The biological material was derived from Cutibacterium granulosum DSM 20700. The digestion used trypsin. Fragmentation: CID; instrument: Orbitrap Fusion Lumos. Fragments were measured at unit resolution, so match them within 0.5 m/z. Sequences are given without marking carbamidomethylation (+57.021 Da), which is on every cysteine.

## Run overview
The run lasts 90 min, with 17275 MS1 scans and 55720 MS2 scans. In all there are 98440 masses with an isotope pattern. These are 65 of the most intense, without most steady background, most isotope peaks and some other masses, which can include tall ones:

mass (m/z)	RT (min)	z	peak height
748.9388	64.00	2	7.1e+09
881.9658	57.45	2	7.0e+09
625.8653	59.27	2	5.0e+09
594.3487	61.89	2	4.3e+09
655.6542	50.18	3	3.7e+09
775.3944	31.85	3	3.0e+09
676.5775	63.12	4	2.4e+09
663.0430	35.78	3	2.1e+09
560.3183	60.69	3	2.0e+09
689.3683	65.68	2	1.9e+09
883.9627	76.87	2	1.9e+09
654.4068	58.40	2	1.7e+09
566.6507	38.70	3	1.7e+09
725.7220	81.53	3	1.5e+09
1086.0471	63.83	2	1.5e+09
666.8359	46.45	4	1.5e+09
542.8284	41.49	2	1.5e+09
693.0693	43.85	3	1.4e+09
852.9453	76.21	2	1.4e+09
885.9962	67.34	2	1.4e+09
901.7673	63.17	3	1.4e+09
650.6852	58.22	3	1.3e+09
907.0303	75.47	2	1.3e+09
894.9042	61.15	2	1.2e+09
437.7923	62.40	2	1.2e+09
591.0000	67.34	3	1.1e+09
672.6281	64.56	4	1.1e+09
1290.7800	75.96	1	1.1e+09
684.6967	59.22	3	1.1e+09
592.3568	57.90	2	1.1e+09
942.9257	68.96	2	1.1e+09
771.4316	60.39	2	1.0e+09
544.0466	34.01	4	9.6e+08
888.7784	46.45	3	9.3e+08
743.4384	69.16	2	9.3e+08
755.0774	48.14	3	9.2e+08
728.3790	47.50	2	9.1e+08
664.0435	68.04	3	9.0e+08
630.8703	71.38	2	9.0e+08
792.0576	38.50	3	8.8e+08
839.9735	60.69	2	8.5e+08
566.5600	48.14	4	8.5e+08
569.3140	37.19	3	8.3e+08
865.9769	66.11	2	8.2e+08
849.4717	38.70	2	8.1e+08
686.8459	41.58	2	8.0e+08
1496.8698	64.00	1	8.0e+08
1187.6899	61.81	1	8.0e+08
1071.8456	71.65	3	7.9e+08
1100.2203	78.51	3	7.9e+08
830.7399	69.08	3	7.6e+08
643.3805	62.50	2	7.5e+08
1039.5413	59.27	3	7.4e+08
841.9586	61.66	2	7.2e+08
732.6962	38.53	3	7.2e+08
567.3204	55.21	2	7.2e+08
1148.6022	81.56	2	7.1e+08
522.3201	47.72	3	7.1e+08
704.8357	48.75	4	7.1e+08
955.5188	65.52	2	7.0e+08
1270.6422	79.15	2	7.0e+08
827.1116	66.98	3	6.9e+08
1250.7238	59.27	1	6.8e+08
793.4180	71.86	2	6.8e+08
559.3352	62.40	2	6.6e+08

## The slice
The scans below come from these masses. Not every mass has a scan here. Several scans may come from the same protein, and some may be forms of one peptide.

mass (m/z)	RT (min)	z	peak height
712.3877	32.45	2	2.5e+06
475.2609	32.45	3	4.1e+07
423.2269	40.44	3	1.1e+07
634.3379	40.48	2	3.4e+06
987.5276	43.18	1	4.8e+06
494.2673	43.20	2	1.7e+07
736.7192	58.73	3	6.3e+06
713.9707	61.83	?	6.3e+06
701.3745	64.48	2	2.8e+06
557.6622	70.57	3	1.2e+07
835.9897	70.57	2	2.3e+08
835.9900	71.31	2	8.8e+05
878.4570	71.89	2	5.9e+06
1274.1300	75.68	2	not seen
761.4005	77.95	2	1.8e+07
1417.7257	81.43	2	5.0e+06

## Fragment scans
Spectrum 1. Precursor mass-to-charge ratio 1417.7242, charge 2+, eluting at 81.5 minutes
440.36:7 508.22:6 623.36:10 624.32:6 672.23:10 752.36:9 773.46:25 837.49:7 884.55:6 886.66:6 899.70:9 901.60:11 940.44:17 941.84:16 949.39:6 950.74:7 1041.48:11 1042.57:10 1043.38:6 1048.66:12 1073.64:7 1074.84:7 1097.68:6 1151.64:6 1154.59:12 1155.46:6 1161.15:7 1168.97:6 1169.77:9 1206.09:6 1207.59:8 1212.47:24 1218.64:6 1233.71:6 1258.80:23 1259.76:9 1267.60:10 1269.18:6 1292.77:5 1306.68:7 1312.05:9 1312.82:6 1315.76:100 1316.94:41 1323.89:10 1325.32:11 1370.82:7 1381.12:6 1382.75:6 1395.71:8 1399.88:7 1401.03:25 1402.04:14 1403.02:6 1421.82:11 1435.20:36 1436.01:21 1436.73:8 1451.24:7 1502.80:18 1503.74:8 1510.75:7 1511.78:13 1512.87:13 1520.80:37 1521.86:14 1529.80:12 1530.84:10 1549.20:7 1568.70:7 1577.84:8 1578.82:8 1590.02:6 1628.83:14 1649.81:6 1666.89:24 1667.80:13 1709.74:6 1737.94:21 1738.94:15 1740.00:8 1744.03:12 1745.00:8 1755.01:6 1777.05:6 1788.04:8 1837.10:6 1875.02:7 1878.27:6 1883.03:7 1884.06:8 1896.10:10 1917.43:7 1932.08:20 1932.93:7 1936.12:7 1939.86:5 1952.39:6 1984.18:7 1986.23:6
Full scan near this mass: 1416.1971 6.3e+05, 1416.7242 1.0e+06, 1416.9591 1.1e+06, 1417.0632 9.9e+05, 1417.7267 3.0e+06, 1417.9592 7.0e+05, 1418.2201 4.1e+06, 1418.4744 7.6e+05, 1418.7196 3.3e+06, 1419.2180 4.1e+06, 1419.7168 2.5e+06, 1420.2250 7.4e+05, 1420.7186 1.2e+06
Peptide call: VLAQPGAVDFVAGVDQLLTGMEDGYLR
Probability correct: 99%
Peak identities:
y(4): 508.22
y(5): 623.36
y(5) isotope: 624.32
y(6): 752.36
y(8): 940.44
y(9): 1041.48
b(11): 1097.68
b(12)-NH3: 1151.64
y(10): 1154.59
y(10) isotope: 1155.46
b(13)-H2O: 1207.59
y(23)^2: 1212.47
y(11): 1267.60
b(14)-H2O: 1306.68
y(25)^2: 1312.05
y(12): 1395.71
b(15)-H2O: 1421.82
y(13): 1510.75
y(15)-NH3: 1649.81
y(15): 1666.89
y(15) isotope: 1667.80
y(16): 1737.94
y(16) isotope: 1738.94
b(18)-NH3: 1777.05
y(17): 1837.10
y(18): 1984.18

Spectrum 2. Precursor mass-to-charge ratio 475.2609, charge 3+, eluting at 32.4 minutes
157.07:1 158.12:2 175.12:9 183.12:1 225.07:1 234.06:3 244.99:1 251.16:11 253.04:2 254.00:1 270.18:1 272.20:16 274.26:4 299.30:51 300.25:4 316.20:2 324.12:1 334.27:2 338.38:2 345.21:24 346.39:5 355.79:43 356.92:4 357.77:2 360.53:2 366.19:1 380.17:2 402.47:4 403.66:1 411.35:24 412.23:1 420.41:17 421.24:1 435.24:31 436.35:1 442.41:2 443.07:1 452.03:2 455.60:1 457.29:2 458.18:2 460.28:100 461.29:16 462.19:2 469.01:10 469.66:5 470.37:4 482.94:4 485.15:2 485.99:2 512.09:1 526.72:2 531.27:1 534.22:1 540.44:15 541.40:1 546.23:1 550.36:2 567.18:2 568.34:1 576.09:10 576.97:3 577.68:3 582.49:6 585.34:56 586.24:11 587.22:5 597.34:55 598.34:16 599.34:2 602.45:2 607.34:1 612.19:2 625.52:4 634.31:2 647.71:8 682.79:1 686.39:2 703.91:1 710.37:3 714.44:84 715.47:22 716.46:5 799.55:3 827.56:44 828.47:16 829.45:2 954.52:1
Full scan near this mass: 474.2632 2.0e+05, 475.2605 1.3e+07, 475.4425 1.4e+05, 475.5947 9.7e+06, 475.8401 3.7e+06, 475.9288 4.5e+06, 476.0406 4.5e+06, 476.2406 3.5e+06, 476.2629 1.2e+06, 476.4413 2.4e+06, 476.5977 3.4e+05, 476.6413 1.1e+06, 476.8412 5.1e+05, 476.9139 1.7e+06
Peptide call: RISIDELHDAVR
Probability correct: 99%
Peak identities:
y(1)-NH3: 158.12
y(1): 175.12
y(2): 274.26
y(5)^2: 299.30
y(3): 345.21
y(6)^2: 355.79
y(7)-H2O^2 or b(11)-H2O^3: 411.35
y(7)^2: 420.41
y(4): 460.28
y(4) isotope: 461.29
b(4): 470.37
b(8)^2: 482.94
b(9)^2: 540.44
b(10)^2: 576.09
b(5): 585.34
b(5) isotope: 586.24
y(5): 597.34
y(5) isotope: 598.34
y(11)^2: 634.31
y(6): 710.37
b(6): 714.44
b(6) isotope: 715.47
b(7): 827.56
b(7) isotope: 828.47

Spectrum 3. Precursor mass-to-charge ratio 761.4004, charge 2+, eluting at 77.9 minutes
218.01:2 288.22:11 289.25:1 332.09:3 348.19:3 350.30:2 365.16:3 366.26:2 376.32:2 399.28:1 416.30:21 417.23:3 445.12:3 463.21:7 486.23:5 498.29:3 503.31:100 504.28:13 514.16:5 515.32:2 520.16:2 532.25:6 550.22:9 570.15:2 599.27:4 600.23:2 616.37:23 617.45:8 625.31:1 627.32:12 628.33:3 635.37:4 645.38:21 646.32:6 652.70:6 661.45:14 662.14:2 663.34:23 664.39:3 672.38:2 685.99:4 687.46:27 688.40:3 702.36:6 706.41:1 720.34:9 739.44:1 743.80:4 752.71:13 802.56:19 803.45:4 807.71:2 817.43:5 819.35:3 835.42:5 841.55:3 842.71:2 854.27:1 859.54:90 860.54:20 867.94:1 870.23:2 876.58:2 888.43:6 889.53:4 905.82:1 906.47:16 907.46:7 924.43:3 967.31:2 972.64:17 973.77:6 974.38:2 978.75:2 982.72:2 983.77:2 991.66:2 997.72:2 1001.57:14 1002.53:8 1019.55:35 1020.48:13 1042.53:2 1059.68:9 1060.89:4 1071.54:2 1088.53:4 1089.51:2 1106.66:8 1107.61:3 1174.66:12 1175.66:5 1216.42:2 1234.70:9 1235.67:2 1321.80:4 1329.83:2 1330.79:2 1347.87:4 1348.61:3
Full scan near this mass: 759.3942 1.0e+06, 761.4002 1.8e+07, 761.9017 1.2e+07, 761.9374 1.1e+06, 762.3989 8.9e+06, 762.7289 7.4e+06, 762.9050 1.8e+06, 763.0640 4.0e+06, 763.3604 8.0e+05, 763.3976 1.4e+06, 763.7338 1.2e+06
Peptide call: SLFDSLGDALSQLR
Probability correct: 99%
Peak identities:
y(2): 288.22
b(3): 348.19
y(3): 416.30
y(3) isotope: 417.23
b(4): 463.21
y(4)-NH3: 486.23
y(4): 503.31
y(4) isotope: 504.28
b(5)-H2O: 532.25
b(5): 550.22
y(5): 616.37
y(5) isotope: 617.45
a(6): 635.37
b(6)-H2O: 645.38
y(12)^2: 661.45
b(6): 663.34
b(6) isotope: 664.39
y(6): 687.46
y(6) isotope: 688.40
b(7)-H2O: 702.36
b(7): 720.34
p-H2O^2: 752.71
y(7): 802.56
y(7) isotope: 803.45
b(8)-H2O: 817.43
b(8): 835.42
y(8)-H2O: 841.55
y(8): 859.54
y(8) isotope: 860.54
b(9)-H2O: 888.43
b(9)-H2O isotope: 889.53
b(9): 906.47
b(9) isotope: 907.46
y(9): 972.64
y(9) isotope: 973.77
b(10)-H2O: 1001.57
b(10)-H2O isotope: 1002.53
b(10): 1019.55
b(10) isotope: 1020.48
y(10): 1059.68
b(11)-H2O: 1088.53
b(11)-H2O isotope: 1089.51
b(11): 1106.66
b(11) isotope: 1107.61
y(11): 1174.66
y(11) isotope: 1175.66
b(12): 1234.70
b(12) isotope: 1235.67
y(12): 1321.80
b(13)-H2O: 1329.83
b(13): 1347.87

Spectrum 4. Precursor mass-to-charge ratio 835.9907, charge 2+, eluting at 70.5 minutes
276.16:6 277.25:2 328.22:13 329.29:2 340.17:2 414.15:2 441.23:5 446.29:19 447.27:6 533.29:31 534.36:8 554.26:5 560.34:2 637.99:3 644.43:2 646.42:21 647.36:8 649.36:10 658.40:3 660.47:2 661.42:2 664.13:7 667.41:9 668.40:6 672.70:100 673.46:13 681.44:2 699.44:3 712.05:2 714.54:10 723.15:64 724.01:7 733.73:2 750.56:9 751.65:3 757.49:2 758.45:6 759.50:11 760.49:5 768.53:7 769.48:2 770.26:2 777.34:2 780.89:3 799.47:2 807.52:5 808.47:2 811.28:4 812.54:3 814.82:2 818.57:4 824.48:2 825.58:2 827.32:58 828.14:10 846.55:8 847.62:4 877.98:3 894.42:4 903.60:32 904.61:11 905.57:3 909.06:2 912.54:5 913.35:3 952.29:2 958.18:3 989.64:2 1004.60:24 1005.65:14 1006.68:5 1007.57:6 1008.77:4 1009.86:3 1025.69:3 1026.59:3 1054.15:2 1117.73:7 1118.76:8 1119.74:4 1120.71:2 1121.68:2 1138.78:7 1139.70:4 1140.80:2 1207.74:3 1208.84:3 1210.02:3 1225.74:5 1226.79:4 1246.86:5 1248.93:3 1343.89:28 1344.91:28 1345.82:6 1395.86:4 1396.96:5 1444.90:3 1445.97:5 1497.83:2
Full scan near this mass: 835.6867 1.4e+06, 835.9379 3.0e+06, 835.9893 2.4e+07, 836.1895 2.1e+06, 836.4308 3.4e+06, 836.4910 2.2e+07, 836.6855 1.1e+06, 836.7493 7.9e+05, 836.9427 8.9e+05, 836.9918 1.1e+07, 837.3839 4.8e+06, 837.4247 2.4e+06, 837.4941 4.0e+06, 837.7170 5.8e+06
Peptide call: LLTPELTGSILSGITR
Probability correct: 99%
Peak identities:
y(2): 276.16
b(3): 328.22
y(4): 446.29
y(4) isotope: 447.27
y(5): 533.29
y(5) isotope: 534.36
b(5): 554.26
y(6): 646.42
y(6) isotope: 647.36
b(6)-H2O: 649.36
b(6): 667.41
y(13)^2: 672.70
y(14)^2: 723.15
b(7)-H2O: 750.56
b(7)-H2O isotope: 751.65
y(7): 759.50
y(7) isotope: 760.49
b(7): 768.53
b(7) isotope: 769.48
b(8)-H2O: 807.52
b(8): 825.58
p-H2O^2: 827.32
y(8): 846.55
y(8) isotope: 847.62
b(9)-H2O: 894.42
y(9): 903.60
y(9) isotope: 904.61
b(9): 912.54
b(9) isotope: 913.35
y(10): 1004.60
y(10) isotope: 1005.65
b(10)-H2O: 1007.57
b(10)-H2O isotope: 1008.77
b(10): 1025.69
y(11): 1117.73
b(11): 1138.78
b(11) isotope: 1139.70
b(12)-H2O: 1207.74
b(12)-H2O isotope: 1208.84
b(12): 1225.74
b(12) isotope: 1226.79
y(13): 1343.89
y(13) isotope: 1344.91
b(14): 1395.86
y(14): 1444.90

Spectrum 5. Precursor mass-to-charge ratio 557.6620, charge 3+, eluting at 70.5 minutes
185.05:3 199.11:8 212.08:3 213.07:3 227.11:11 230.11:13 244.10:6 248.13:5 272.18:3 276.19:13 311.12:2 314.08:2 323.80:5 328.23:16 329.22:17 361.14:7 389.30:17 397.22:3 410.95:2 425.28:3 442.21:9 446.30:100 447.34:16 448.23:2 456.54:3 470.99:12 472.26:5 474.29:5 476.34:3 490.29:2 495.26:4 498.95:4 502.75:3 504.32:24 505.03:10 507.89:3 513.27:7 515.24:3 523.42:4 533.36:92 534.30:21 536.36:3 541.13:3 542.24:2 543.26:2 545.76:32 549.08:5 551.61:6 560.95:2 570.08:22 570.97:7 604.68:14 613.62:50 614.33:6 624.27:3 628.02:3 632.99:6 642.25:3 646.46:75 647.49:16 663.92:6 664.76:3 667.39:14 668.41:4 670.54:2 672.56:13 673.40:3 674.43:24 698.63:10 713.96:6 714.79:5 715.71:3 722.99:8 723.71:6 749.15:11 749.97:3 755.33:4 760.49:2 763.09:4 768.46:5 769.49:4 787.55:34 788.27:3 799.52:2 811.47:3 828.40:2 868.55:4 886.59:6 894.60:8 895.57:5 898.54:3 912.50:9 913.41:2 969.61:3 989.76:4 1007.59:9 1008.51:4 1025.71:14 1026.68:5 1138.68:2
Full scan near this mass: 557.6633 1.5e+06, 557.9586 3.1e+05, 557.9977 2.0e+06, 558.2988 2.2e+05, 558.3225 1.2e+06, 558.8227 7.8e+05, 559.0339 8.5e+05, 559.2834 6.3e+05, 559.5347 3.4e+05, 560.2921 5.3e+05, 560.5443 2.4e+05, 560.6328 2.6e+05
The same neutral mass as scan 4, in a different charge state and at about the same time. Recurring here: scan 4's b(10), b(11), y(2), y(4), y(5), y(6), y(13)^2 and y(14)^2.
Peptide call: LLTPELTGSILSGITR
Probability correct: 99%
Peak identities:
a(2): 199.11
b(2): 227.11
y(2): 276.19
b(3): 328.23
y(3): 389.30
b(4): 425.28
y(4): 446.30
y(4) isotope: 447.34
b(10)-H2O^2: 504.32
y(5): 533.36
y(5) isotope: 534.30
b(5)-H2O: 536.36
b(11)^2: 570.08
b(12)^2: 613.62
y(6): 646.46
y(6) isotope: 647.49
b(6): 667.39
b(6) isotope: 668.41
y(13)^2: 672.56
b(14)^2: 698.63
y(14)^2: 722.99
b(15)^2: 749.15
b(7): 768.46
b(9): 912.50
b(9) isotope: 913.41
b(10)-H2O: 1007.59
b(10)-H2O isotope: 1008.51
b(10): 1025.71
b(10) isotope: 1026.68
b(11): 1138.68

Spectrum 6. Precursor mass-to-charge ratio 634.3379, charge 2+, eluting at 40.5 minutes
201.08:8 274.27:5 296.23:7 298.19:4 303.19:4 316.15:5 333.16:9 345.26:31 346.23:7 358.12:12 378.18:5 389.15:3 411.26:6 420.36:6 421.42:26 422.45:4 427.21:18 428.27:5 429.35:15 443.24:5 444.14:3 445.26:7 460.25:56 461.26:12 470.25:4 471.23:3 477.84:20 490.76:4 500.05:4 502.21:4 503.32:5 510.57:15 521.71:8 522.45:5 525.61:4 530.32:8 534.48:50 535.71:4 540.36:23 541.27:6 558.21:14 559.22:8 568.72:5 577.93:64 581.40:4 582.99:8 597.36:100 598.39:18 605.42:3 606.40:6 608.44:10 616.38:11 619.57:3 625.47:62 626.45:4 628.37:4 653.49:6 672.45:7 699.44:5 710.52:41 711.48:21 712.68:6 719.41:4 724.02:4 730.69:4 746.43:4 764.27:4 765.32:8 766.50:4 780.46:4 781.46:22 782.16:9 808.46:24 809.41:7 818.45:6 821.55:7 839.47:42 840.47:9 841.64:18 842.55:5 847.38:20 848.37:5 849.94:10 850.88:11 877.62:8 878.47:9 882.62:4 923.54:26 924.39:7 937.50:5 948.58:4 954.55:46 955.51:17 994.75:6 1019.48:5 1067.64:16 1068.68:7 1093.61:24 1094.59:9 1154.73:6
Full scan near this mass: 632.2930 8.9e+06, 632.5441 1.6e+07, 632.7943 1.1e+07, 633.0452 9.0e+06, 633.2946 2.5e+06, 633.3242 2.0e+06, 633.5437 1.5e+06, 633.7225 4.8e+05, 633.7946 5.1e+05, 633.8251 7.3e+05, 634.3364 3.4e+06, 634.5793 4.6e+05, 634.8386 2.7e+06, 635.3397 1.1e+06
Against scan 2, this peptide measures about 156.10 Da lighter. Shared peaks include scan 2's y(2), y(3), y(4), y(5) and y(6). Shifted by that mass: that scan's b(5) to 429.35 (b(4) here), b(6) to 558.21 (b(5) here).
Peptide call: ISIDELHDAVR
Probability correct: 99%
Peak identities:
y(2): 274.27
b(3)-H2O: 296.23
y(3): 345.26
b(4)-H2O: 411.26
b(4): 429.35
y(4)-NH3: 443.24
y(4): 460.25
y(4) isotope: 461.26
y(8)^2: 477.84
a(5): 530.32
y(9)^2: 534.48
b(5)-H2O: 540.36
b(5)-H2O isotope: 541.27
b(5): 558.21
y(10)^2: 577.93
y(5): 597.36
y(5) isotope: 598.39
p-H2O^2: 625.47
b(6)-H2O: 653.49
y(6): 710.52
y(6) isotope: 711.48
a(7): 780.46
b(7): 808.46
b(7) isotope: 809.41
y(7)-H2O: 821.55
y(7): 839.47
y(7) isotope: 840.47
b(8): 923.54
b(8) isotope: 924.39
y(8)-NH3: 937.50
y(8): 954.55
y(8) isotope: 955.51
y(9): 1067.64
y(9) isotope: 1068.68
b(10): 1093.61
b(10) isotope: 1094.59
y(10): 1154.73

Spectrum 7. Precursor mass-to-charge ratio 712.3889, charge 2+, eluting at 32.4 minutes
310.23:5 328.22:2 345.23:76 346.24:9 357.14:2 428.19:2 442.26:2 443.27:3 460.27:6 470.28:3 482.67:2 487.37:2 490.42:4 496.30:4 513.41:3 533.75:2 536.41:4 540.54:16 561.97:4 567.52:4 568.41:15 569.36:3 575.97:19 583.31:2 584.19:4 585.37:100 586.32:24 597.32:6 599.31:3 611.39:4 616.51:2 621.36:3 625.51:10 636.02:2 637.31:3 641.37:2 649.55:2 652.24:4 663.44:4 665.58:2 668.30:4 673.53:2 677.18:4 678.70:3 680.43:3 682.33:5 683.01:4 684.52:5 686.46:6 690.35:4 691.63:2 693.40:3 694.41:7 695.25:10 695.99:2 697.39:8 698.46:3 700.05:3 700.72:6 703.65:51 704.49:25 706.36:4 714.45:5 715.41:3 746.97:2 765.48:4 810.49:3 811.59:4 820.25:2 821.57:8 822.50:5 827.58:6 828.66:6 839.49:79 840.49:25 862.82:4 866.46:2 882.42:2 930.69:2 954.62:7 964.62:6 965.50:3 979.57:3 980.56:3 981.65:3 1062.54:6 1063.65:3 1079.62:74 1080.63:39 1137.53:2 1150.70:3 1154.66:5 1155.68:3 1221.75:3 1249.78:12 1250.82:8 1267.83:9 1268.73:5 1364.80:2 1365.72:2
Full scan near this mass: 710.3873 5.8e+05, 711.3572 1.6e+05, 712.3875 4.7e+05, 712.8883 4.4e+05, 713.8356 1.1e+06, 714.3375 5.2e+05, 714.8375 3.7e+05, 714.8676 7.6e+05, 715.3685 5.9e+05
The same neutral mass as scan 2, at another charge and at about the same time. Shared peaks include that scan's b(5), b(6), b(7), b(9)^2, b(10)^2, y(3), y(4) and y(5).
Peptide call: RISIDELHDAVR
Probability correct: 99%
Peak identities:
y(3)-NH3: 328.22
y(3): 345.23
y(4)-NH3: 443.27
y(4): 460.27
b(4): 470.28
b(9)^2: 540.54
b(5)-NH3: 568.41
b(5)-NH3 isotope: 569.36
b(10)^2: 575.97
b(5): 585.37
b(5) isotope: 586.32
y(5): 597.32
b(11)^2 or y(11)-H2O^2: 625.51
a(6): 686.46
y(6)-NH3: 693.40
b(6)-NH3: 697.39
b(6)-NH3 isotope: 698.46
p-H2O^2: 703.65
b(6): 714.45
b(6) isotope: 715.41
b(7)-NH3: 810.49
y(7)-H2O: 821.57
b(7): 827.58
y(7): 839.49
y(7) isotope: 840.49
b(8): 964.62
b(8) isotope: 965.50
b(9)-NH3: 1062.54
b(9)-NH3 isotope: 1063.65
b(9): 1079.62
b(9) isotope: 1080.63
b(10): 1150.70
y(10): 1154.66
y(10) isotope: 1155.68
a(11): 1221.75
b(11): 1249.78
b(11) isotope: 1250.82
y(11): 1267.83
y(11) isotope: 1268.73

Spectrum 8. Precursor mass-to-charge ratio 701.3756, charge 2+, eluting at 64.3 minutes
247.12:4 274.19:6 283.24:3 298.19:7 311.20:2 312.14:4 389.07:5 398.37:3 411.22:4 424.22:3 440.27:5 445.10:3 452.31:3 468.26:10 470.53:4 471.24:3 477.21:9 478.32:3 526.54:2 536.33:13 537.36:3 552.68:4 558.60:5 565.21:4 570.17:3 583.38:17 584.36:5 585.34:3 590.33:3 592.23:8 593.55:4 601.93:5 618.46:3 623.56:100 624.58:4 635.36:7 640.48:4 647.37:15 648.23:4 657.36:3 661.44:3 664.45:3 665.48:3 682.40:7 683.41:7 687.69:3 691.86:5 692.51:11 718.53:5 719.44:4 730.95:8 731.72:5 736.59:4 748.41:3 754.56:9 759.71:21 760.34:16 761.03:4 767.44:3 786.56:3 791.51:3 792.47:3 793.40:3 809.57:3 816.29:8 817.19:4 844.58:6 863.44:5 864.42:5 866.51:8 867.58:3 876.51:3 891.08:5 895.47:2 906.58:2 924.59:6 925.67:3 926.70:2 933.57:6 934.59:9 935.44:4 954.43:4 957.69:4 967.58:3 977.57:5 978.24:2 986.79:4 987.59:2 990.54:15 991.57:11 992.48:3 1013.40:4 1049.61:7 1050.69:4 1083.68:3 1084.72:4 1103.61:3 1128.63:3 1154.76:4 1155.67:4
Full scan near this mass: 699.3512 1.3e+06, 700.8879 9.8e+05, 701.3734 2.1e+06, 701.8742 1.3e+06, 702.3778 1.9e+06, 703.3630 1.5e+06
Peptide call: GVPVDADLVFDVR
Probability correct: 99%
Peak identities:
y(2): 274.19
a(5): 440.27
b(5): 468.26
y(4): 536.33
y(4) isotope: 537.36
y(11)^2: 623.56
y(5): 635.36
p-H2O^2: 692.51
y(6): 748.41
b(8): 767.44
y(7): 863.44
b(9): 866.51
b(9) isotope: 867.58
y(8): 934.59
y(8) isotope: 935.44
y(9): 1049.61
y(9) isotope: 1050.69
b(11): 1128.63

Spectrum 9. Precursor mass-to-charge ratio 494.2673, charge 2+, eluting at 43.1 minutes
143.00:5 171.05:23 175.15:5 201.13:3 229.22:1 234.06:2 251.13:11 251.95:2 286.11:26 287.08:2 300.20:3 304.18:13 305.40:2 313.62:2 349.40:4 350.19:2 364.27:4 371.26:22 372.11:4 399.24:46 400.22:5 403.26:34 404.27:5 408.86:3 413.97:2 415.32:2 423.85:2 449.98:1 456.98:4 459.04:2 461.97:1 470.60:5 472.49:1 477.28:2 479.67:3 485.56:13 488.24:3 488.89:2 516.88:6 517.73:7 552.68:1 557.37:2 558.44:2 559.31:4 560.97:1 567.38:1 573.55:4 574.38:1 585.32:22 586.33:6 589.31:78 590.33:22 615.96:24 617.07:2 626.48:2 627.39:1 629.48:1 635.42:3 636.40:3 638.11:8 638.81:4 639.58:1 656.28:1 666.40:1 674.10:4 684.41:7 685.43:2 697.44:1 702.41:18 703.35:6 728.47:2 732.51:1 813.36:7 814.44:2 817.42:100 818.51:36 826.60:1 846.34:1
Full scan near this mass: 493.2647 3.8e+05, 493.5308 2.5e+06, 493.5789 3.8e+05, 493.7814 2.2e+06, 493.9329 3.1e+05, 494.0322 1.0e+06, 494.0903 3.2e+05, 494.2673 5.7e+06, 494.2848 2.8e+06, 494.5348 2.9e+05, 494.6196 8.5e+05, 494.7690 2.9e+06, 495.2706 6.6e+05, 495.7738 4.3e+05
Peptide call: AVDIWVER
Probability correct: 99%
Peak identities:
b(2): 171.05
y(1): 175.15
b(3): 286.11
y(2): 304.18
a(4): 371.26
b(4): 399.24
b(4) isotope: 400.22
y(3): 403.26
y(3) isotope: 404.27
p-H2O^2: 485.56
b(5): 585.32
b(5) isotope: 586.33
y(4): 589.31
y(4) isotope: 590.33
y(5): 702.41
y(5) isotope: 703.35
b(7): 813.36
b(7) isotope: 814.44
y(6): 817.42
y(6) isotope: 818.51

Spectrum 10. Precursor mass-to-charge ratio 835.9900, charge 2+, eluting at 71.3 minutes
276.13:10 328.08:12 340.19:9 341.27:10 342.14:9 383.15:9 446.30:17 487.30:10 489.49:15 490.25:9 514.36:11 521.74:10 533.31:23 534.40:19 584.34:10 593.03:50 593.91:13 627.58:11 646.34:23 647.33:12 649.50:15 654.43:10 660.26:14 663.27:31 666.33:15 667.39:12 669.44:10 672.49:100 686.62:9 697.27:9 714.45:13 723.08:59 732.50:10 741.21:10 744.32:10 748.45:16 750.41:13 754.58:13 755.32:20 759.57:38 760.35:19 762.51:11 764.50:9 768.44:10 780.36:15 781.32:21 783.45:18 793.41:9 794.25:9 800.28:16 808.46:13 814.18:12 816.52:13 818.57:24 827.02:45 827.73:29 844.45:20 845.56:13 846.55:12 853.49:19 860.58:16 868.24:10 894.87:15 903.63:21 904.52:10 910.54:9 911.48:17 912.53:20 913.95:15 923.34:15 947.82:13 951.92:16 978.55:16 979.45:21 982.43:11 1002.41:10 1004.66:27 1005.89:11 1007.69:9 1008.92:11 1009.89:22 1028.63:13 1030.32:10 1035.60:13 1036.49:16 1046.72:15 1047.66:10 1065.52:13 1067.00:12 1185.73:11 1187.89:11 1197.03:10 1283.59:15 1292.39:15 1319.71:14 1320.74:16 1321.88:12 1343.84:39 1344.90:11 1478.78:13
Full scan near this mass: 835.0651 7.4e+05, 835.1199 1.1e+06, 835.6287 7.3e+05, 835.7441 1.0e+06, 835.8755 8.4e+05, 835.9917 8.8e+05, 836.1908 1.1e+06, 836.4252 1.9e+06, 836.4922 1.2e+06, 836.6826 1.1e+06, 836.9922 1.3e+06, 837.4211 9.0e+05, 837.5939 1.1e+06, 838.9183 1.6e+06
The same neutral mass as scan 5, at another charge. Shared peaks include that scan's b(7), b(9), y(2), y(4), y(5), y(6), y(13)^2 and y(14)^2.
Peptide call: LLTPELTGSILSGITR
Probability correct: 99%
Peak identities:
y(2): 276.13
y(4): 446.30
y(5): 533.31
y(6): 646.34
y(6) isotope: 647.33
b(6)-H2O: 649.50
y(13)^2: 672.49
y(14)^2: 723.08
b(7)-H2O: 750.41
y(7): 759.57
b(7): 768.44
p-H2O^2: 827.02
y(8): 846.55
y(9): 903.63
y(9) isotope: 904.52
b(9): 912.53
y(10): 1004.66
b(10)-H2O: 1007.69
y(13): 1343.84
y(13) isotope: 1344.90

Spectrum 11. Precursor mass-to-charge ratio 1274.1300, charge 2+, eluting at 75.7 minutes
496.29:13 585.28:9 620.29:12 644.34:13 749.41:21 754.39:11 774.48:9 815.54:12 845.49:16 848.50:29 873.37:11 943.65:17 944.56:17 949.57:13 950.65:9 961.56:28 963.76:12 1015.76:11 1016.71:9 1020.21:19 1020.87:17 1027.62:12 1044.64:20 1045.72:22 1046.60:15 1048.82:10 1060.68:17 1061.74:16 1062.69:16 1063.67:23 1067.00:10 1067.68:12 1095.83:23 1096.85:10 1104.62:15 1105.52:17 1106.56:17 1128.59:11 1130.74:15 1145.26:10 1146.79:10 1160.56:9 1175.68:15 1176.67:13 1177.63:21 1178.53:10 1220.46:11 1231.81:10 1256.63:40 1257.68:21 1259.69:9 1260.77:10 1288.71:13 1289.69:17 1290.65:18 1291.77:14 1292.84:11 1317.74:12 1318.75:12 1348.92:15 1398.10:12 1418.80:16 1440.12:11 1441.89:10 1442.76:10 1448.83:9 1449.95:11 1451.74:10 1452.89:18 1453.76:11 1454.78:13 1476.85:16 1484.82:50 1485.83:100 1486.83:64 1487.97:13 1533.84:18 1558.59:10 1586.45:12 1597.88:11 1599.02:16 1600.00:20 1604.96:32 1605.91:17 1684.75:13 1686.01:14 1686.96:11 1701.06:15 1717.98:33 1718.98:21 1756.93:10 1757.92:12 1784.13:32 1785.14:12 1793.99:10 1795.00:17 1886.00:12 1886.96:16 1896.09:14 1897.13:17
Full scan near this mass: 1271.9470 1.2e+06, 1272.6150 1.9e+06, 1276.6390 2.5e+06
Peptide call: IDHAFAVDETTGLAYQVMSFGFK
Probability correct: 75%
Runners-up: something unlisted 25%
Peak identities:
y(5): 585.28
b(7): 754.39
y(7): 815.54
y(8): 943.65
y(9): 1106.56
y(10)-NH3 or y(21)^2: 1160.56
y(10): 1177.63
y(10) isotope: 1178.53
y(11): 1290.65
y(11) isotope: 1291.77
b(14): 1441.89
b(14) isotope: 1442.76
y(13): 1448.83
b(15): 1604.96
b(15) isotope: 1605.91
y(16): 1793.99

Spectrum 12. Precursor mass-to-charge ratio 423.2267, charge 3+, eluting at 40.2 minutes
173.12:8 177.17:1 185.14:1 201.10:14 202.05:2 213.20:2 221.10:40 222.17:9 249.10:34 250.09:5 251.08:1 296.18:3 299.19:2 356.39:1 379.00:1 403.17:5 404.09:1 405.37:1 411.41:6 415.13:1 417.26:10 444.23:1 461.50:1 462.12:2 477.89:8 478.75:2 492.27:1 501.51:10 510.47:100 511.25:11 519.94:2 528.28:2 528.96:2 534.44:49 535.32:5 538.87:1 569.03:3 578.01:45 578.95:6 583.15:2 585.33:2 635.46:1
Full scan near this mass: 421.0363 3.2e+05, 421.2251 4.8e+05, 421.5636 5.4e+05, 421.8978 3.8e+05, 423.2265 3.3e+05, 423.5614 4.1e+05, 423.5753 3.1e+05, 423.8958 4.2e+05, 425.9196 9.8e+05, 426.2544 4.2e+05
The same neutral mass as scan 6, in a different charge state and at about the same time. The peaks in common include that scan's y(8)^2, y(9)^2 and y(10)^2.
Peptide call: ISIDELHDAVR
Probability correct: 95%
Peak identities:
b(2): 201.10
b(3)-H2O: 296.18
p-H2O^3: 417.26
y(8)^2: 477.89
y(9)^2: 534.44
y(10)^2: 578.01

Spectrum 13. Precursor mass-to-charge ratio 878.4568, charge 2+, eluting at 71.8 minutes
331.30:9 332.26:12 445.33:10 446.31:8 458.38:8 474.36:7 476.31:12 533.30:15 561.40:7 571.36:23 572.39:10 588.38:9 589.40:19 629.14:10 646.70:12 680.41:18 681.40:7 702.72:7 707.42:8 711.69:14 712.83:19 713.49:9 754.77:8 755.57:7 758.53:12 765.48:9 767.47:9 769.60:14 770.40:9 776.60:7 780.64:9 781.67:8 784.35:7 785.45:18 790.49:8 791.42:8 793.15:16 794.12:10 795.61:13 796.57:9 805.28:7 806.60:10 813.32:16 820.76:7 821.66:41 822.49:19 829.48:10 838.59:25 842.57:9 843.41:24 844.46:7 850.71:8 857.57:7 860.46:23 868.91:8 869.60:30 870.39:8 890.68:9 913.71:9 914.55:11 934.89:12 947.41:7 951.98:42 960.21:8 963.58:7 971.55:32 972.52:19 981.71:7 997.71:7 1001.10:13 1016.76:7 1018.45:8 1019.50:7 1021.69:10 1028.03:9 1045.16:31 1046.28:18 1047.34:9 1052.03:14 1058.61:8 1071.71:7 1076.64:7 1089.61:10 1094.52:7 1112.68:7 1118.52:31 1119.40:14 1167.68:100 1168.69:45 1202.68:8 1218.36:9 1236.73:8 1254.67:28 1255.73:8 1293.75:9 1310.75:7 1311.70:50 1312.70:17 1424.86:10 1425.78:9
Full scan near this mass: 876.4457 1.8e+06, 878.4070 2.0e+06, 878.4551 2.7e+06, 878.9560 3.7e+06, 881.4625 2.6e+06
Peptide call: FAILGSPVGAYFSDGVR
Probability correct: 99%
Peak identities:
y(3): 331.30
b(3): 332.26
b(4): 445.33
y(4): 446.31
a(5): 474.36
y(5): 533.30
a(6): 561.40
b(6)-H2O: 571.36
b(6)-H2O isotope: 572.39
b(6): 589.40
y(6): 680.41
y(6) isotope: 681.40
b(8)-H2O: 767.47
y(15)^2: 769.60
b(8): 785.45
b(9): 842.57
y(7): 843.41
y(7) isotope: 844.46
p-H2O^2: 869.60
b(10): 913.71
y(8): 914.55
y(9): 971.55
y(9) isotope: 972.52
b(11)-H2O: 1058.61
b(11): 1076.64
y(11): 1167.68
y(11) isotope: 1168.69
y(12)-H2O: 1236.73
y(12): 1254.67
y(12) isotope: 1255.73
b(13): 1310.75
y(13): 1311.70
y(13) isotope: 1312.70
y(14): 1424.86

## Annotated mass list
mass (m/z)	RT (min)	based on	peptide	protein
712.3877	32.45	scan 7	RISIDELHDAVR	branched-chain-amino-acid transaminase (U1FEV9)
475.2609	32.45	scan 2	RISIDELHDAVR	branched-chain-amino-acid transaminase (U1FEV9)
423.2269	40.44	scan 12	ISIDELHDAVR	branched-chain-amino-acid transaminase (U1FEV9)
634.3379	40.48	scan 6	ISIDELHDAVR	branched-chain-amino-acid transaminase (U1FEV9)
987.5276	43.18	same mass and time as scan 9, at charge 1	AVDIWVER	branched-chain-amino-acid transaminase (U1FEV9)
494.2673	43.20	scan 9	AVDIWVER	branched-chain-amino-acid transaminase (U1FEV9)
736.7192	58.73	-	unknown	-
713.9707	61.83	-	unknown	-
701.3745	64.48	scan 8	GVPVDADLVFDVR	GlmZ(SRNA)-inactivating NTPase (U1F9E1)
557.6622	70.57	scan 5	LLTPELTGSILSGITR	branched-chain-amino-acid transaminase (U1FEV9)
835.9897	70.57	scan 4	LLTPELTGSILSGITR	branched-chain-amino-acid transaminase (U1FEV9)
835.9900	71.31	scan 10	LLTPELTGSILSGITR	branched-chain-amino-acid transaminase (U1FEV9)
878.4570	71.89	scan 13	FAILGSPVGAYFSDGVR	branched-chain-amino-acid transaminase (U1FEV9)
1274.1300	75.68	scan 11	IDHAFAVDETTGLAYQVMSFGFK (uncertain)	GlmZ(SRNA)-inactivating NTPase (U1F9E1), if the peptide is right
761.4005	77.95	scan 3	SLFDSLGDALSQLR	GlmZ(SRNA)-inactivating NTPase (U1F9E1)
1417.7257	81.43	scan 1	VLAQPGAVDFVAGVDQLLTGMEDGYLR	GlmZ(SRNA)-inactivating NTPase (U1F9E1)

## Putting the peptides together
- Scans 1, 3 and 8: 3 peptides of GlmZ(SRNA)-inactivating NTPase (H641_06710, U1F9E1). These scans cover residues 78-91, 188-200 and 225-251 of its 298 residues. Scan 11 may belong here too.
- Scans 2, 4, 5, 6, 7, 9, 10, 12 and 13: 5 peptides of branched-chain-amino-acid transaminase (H641_02443, U1FEV9). These scans cover residues 171-195, 260-275 and 293-304 of its 369 residues.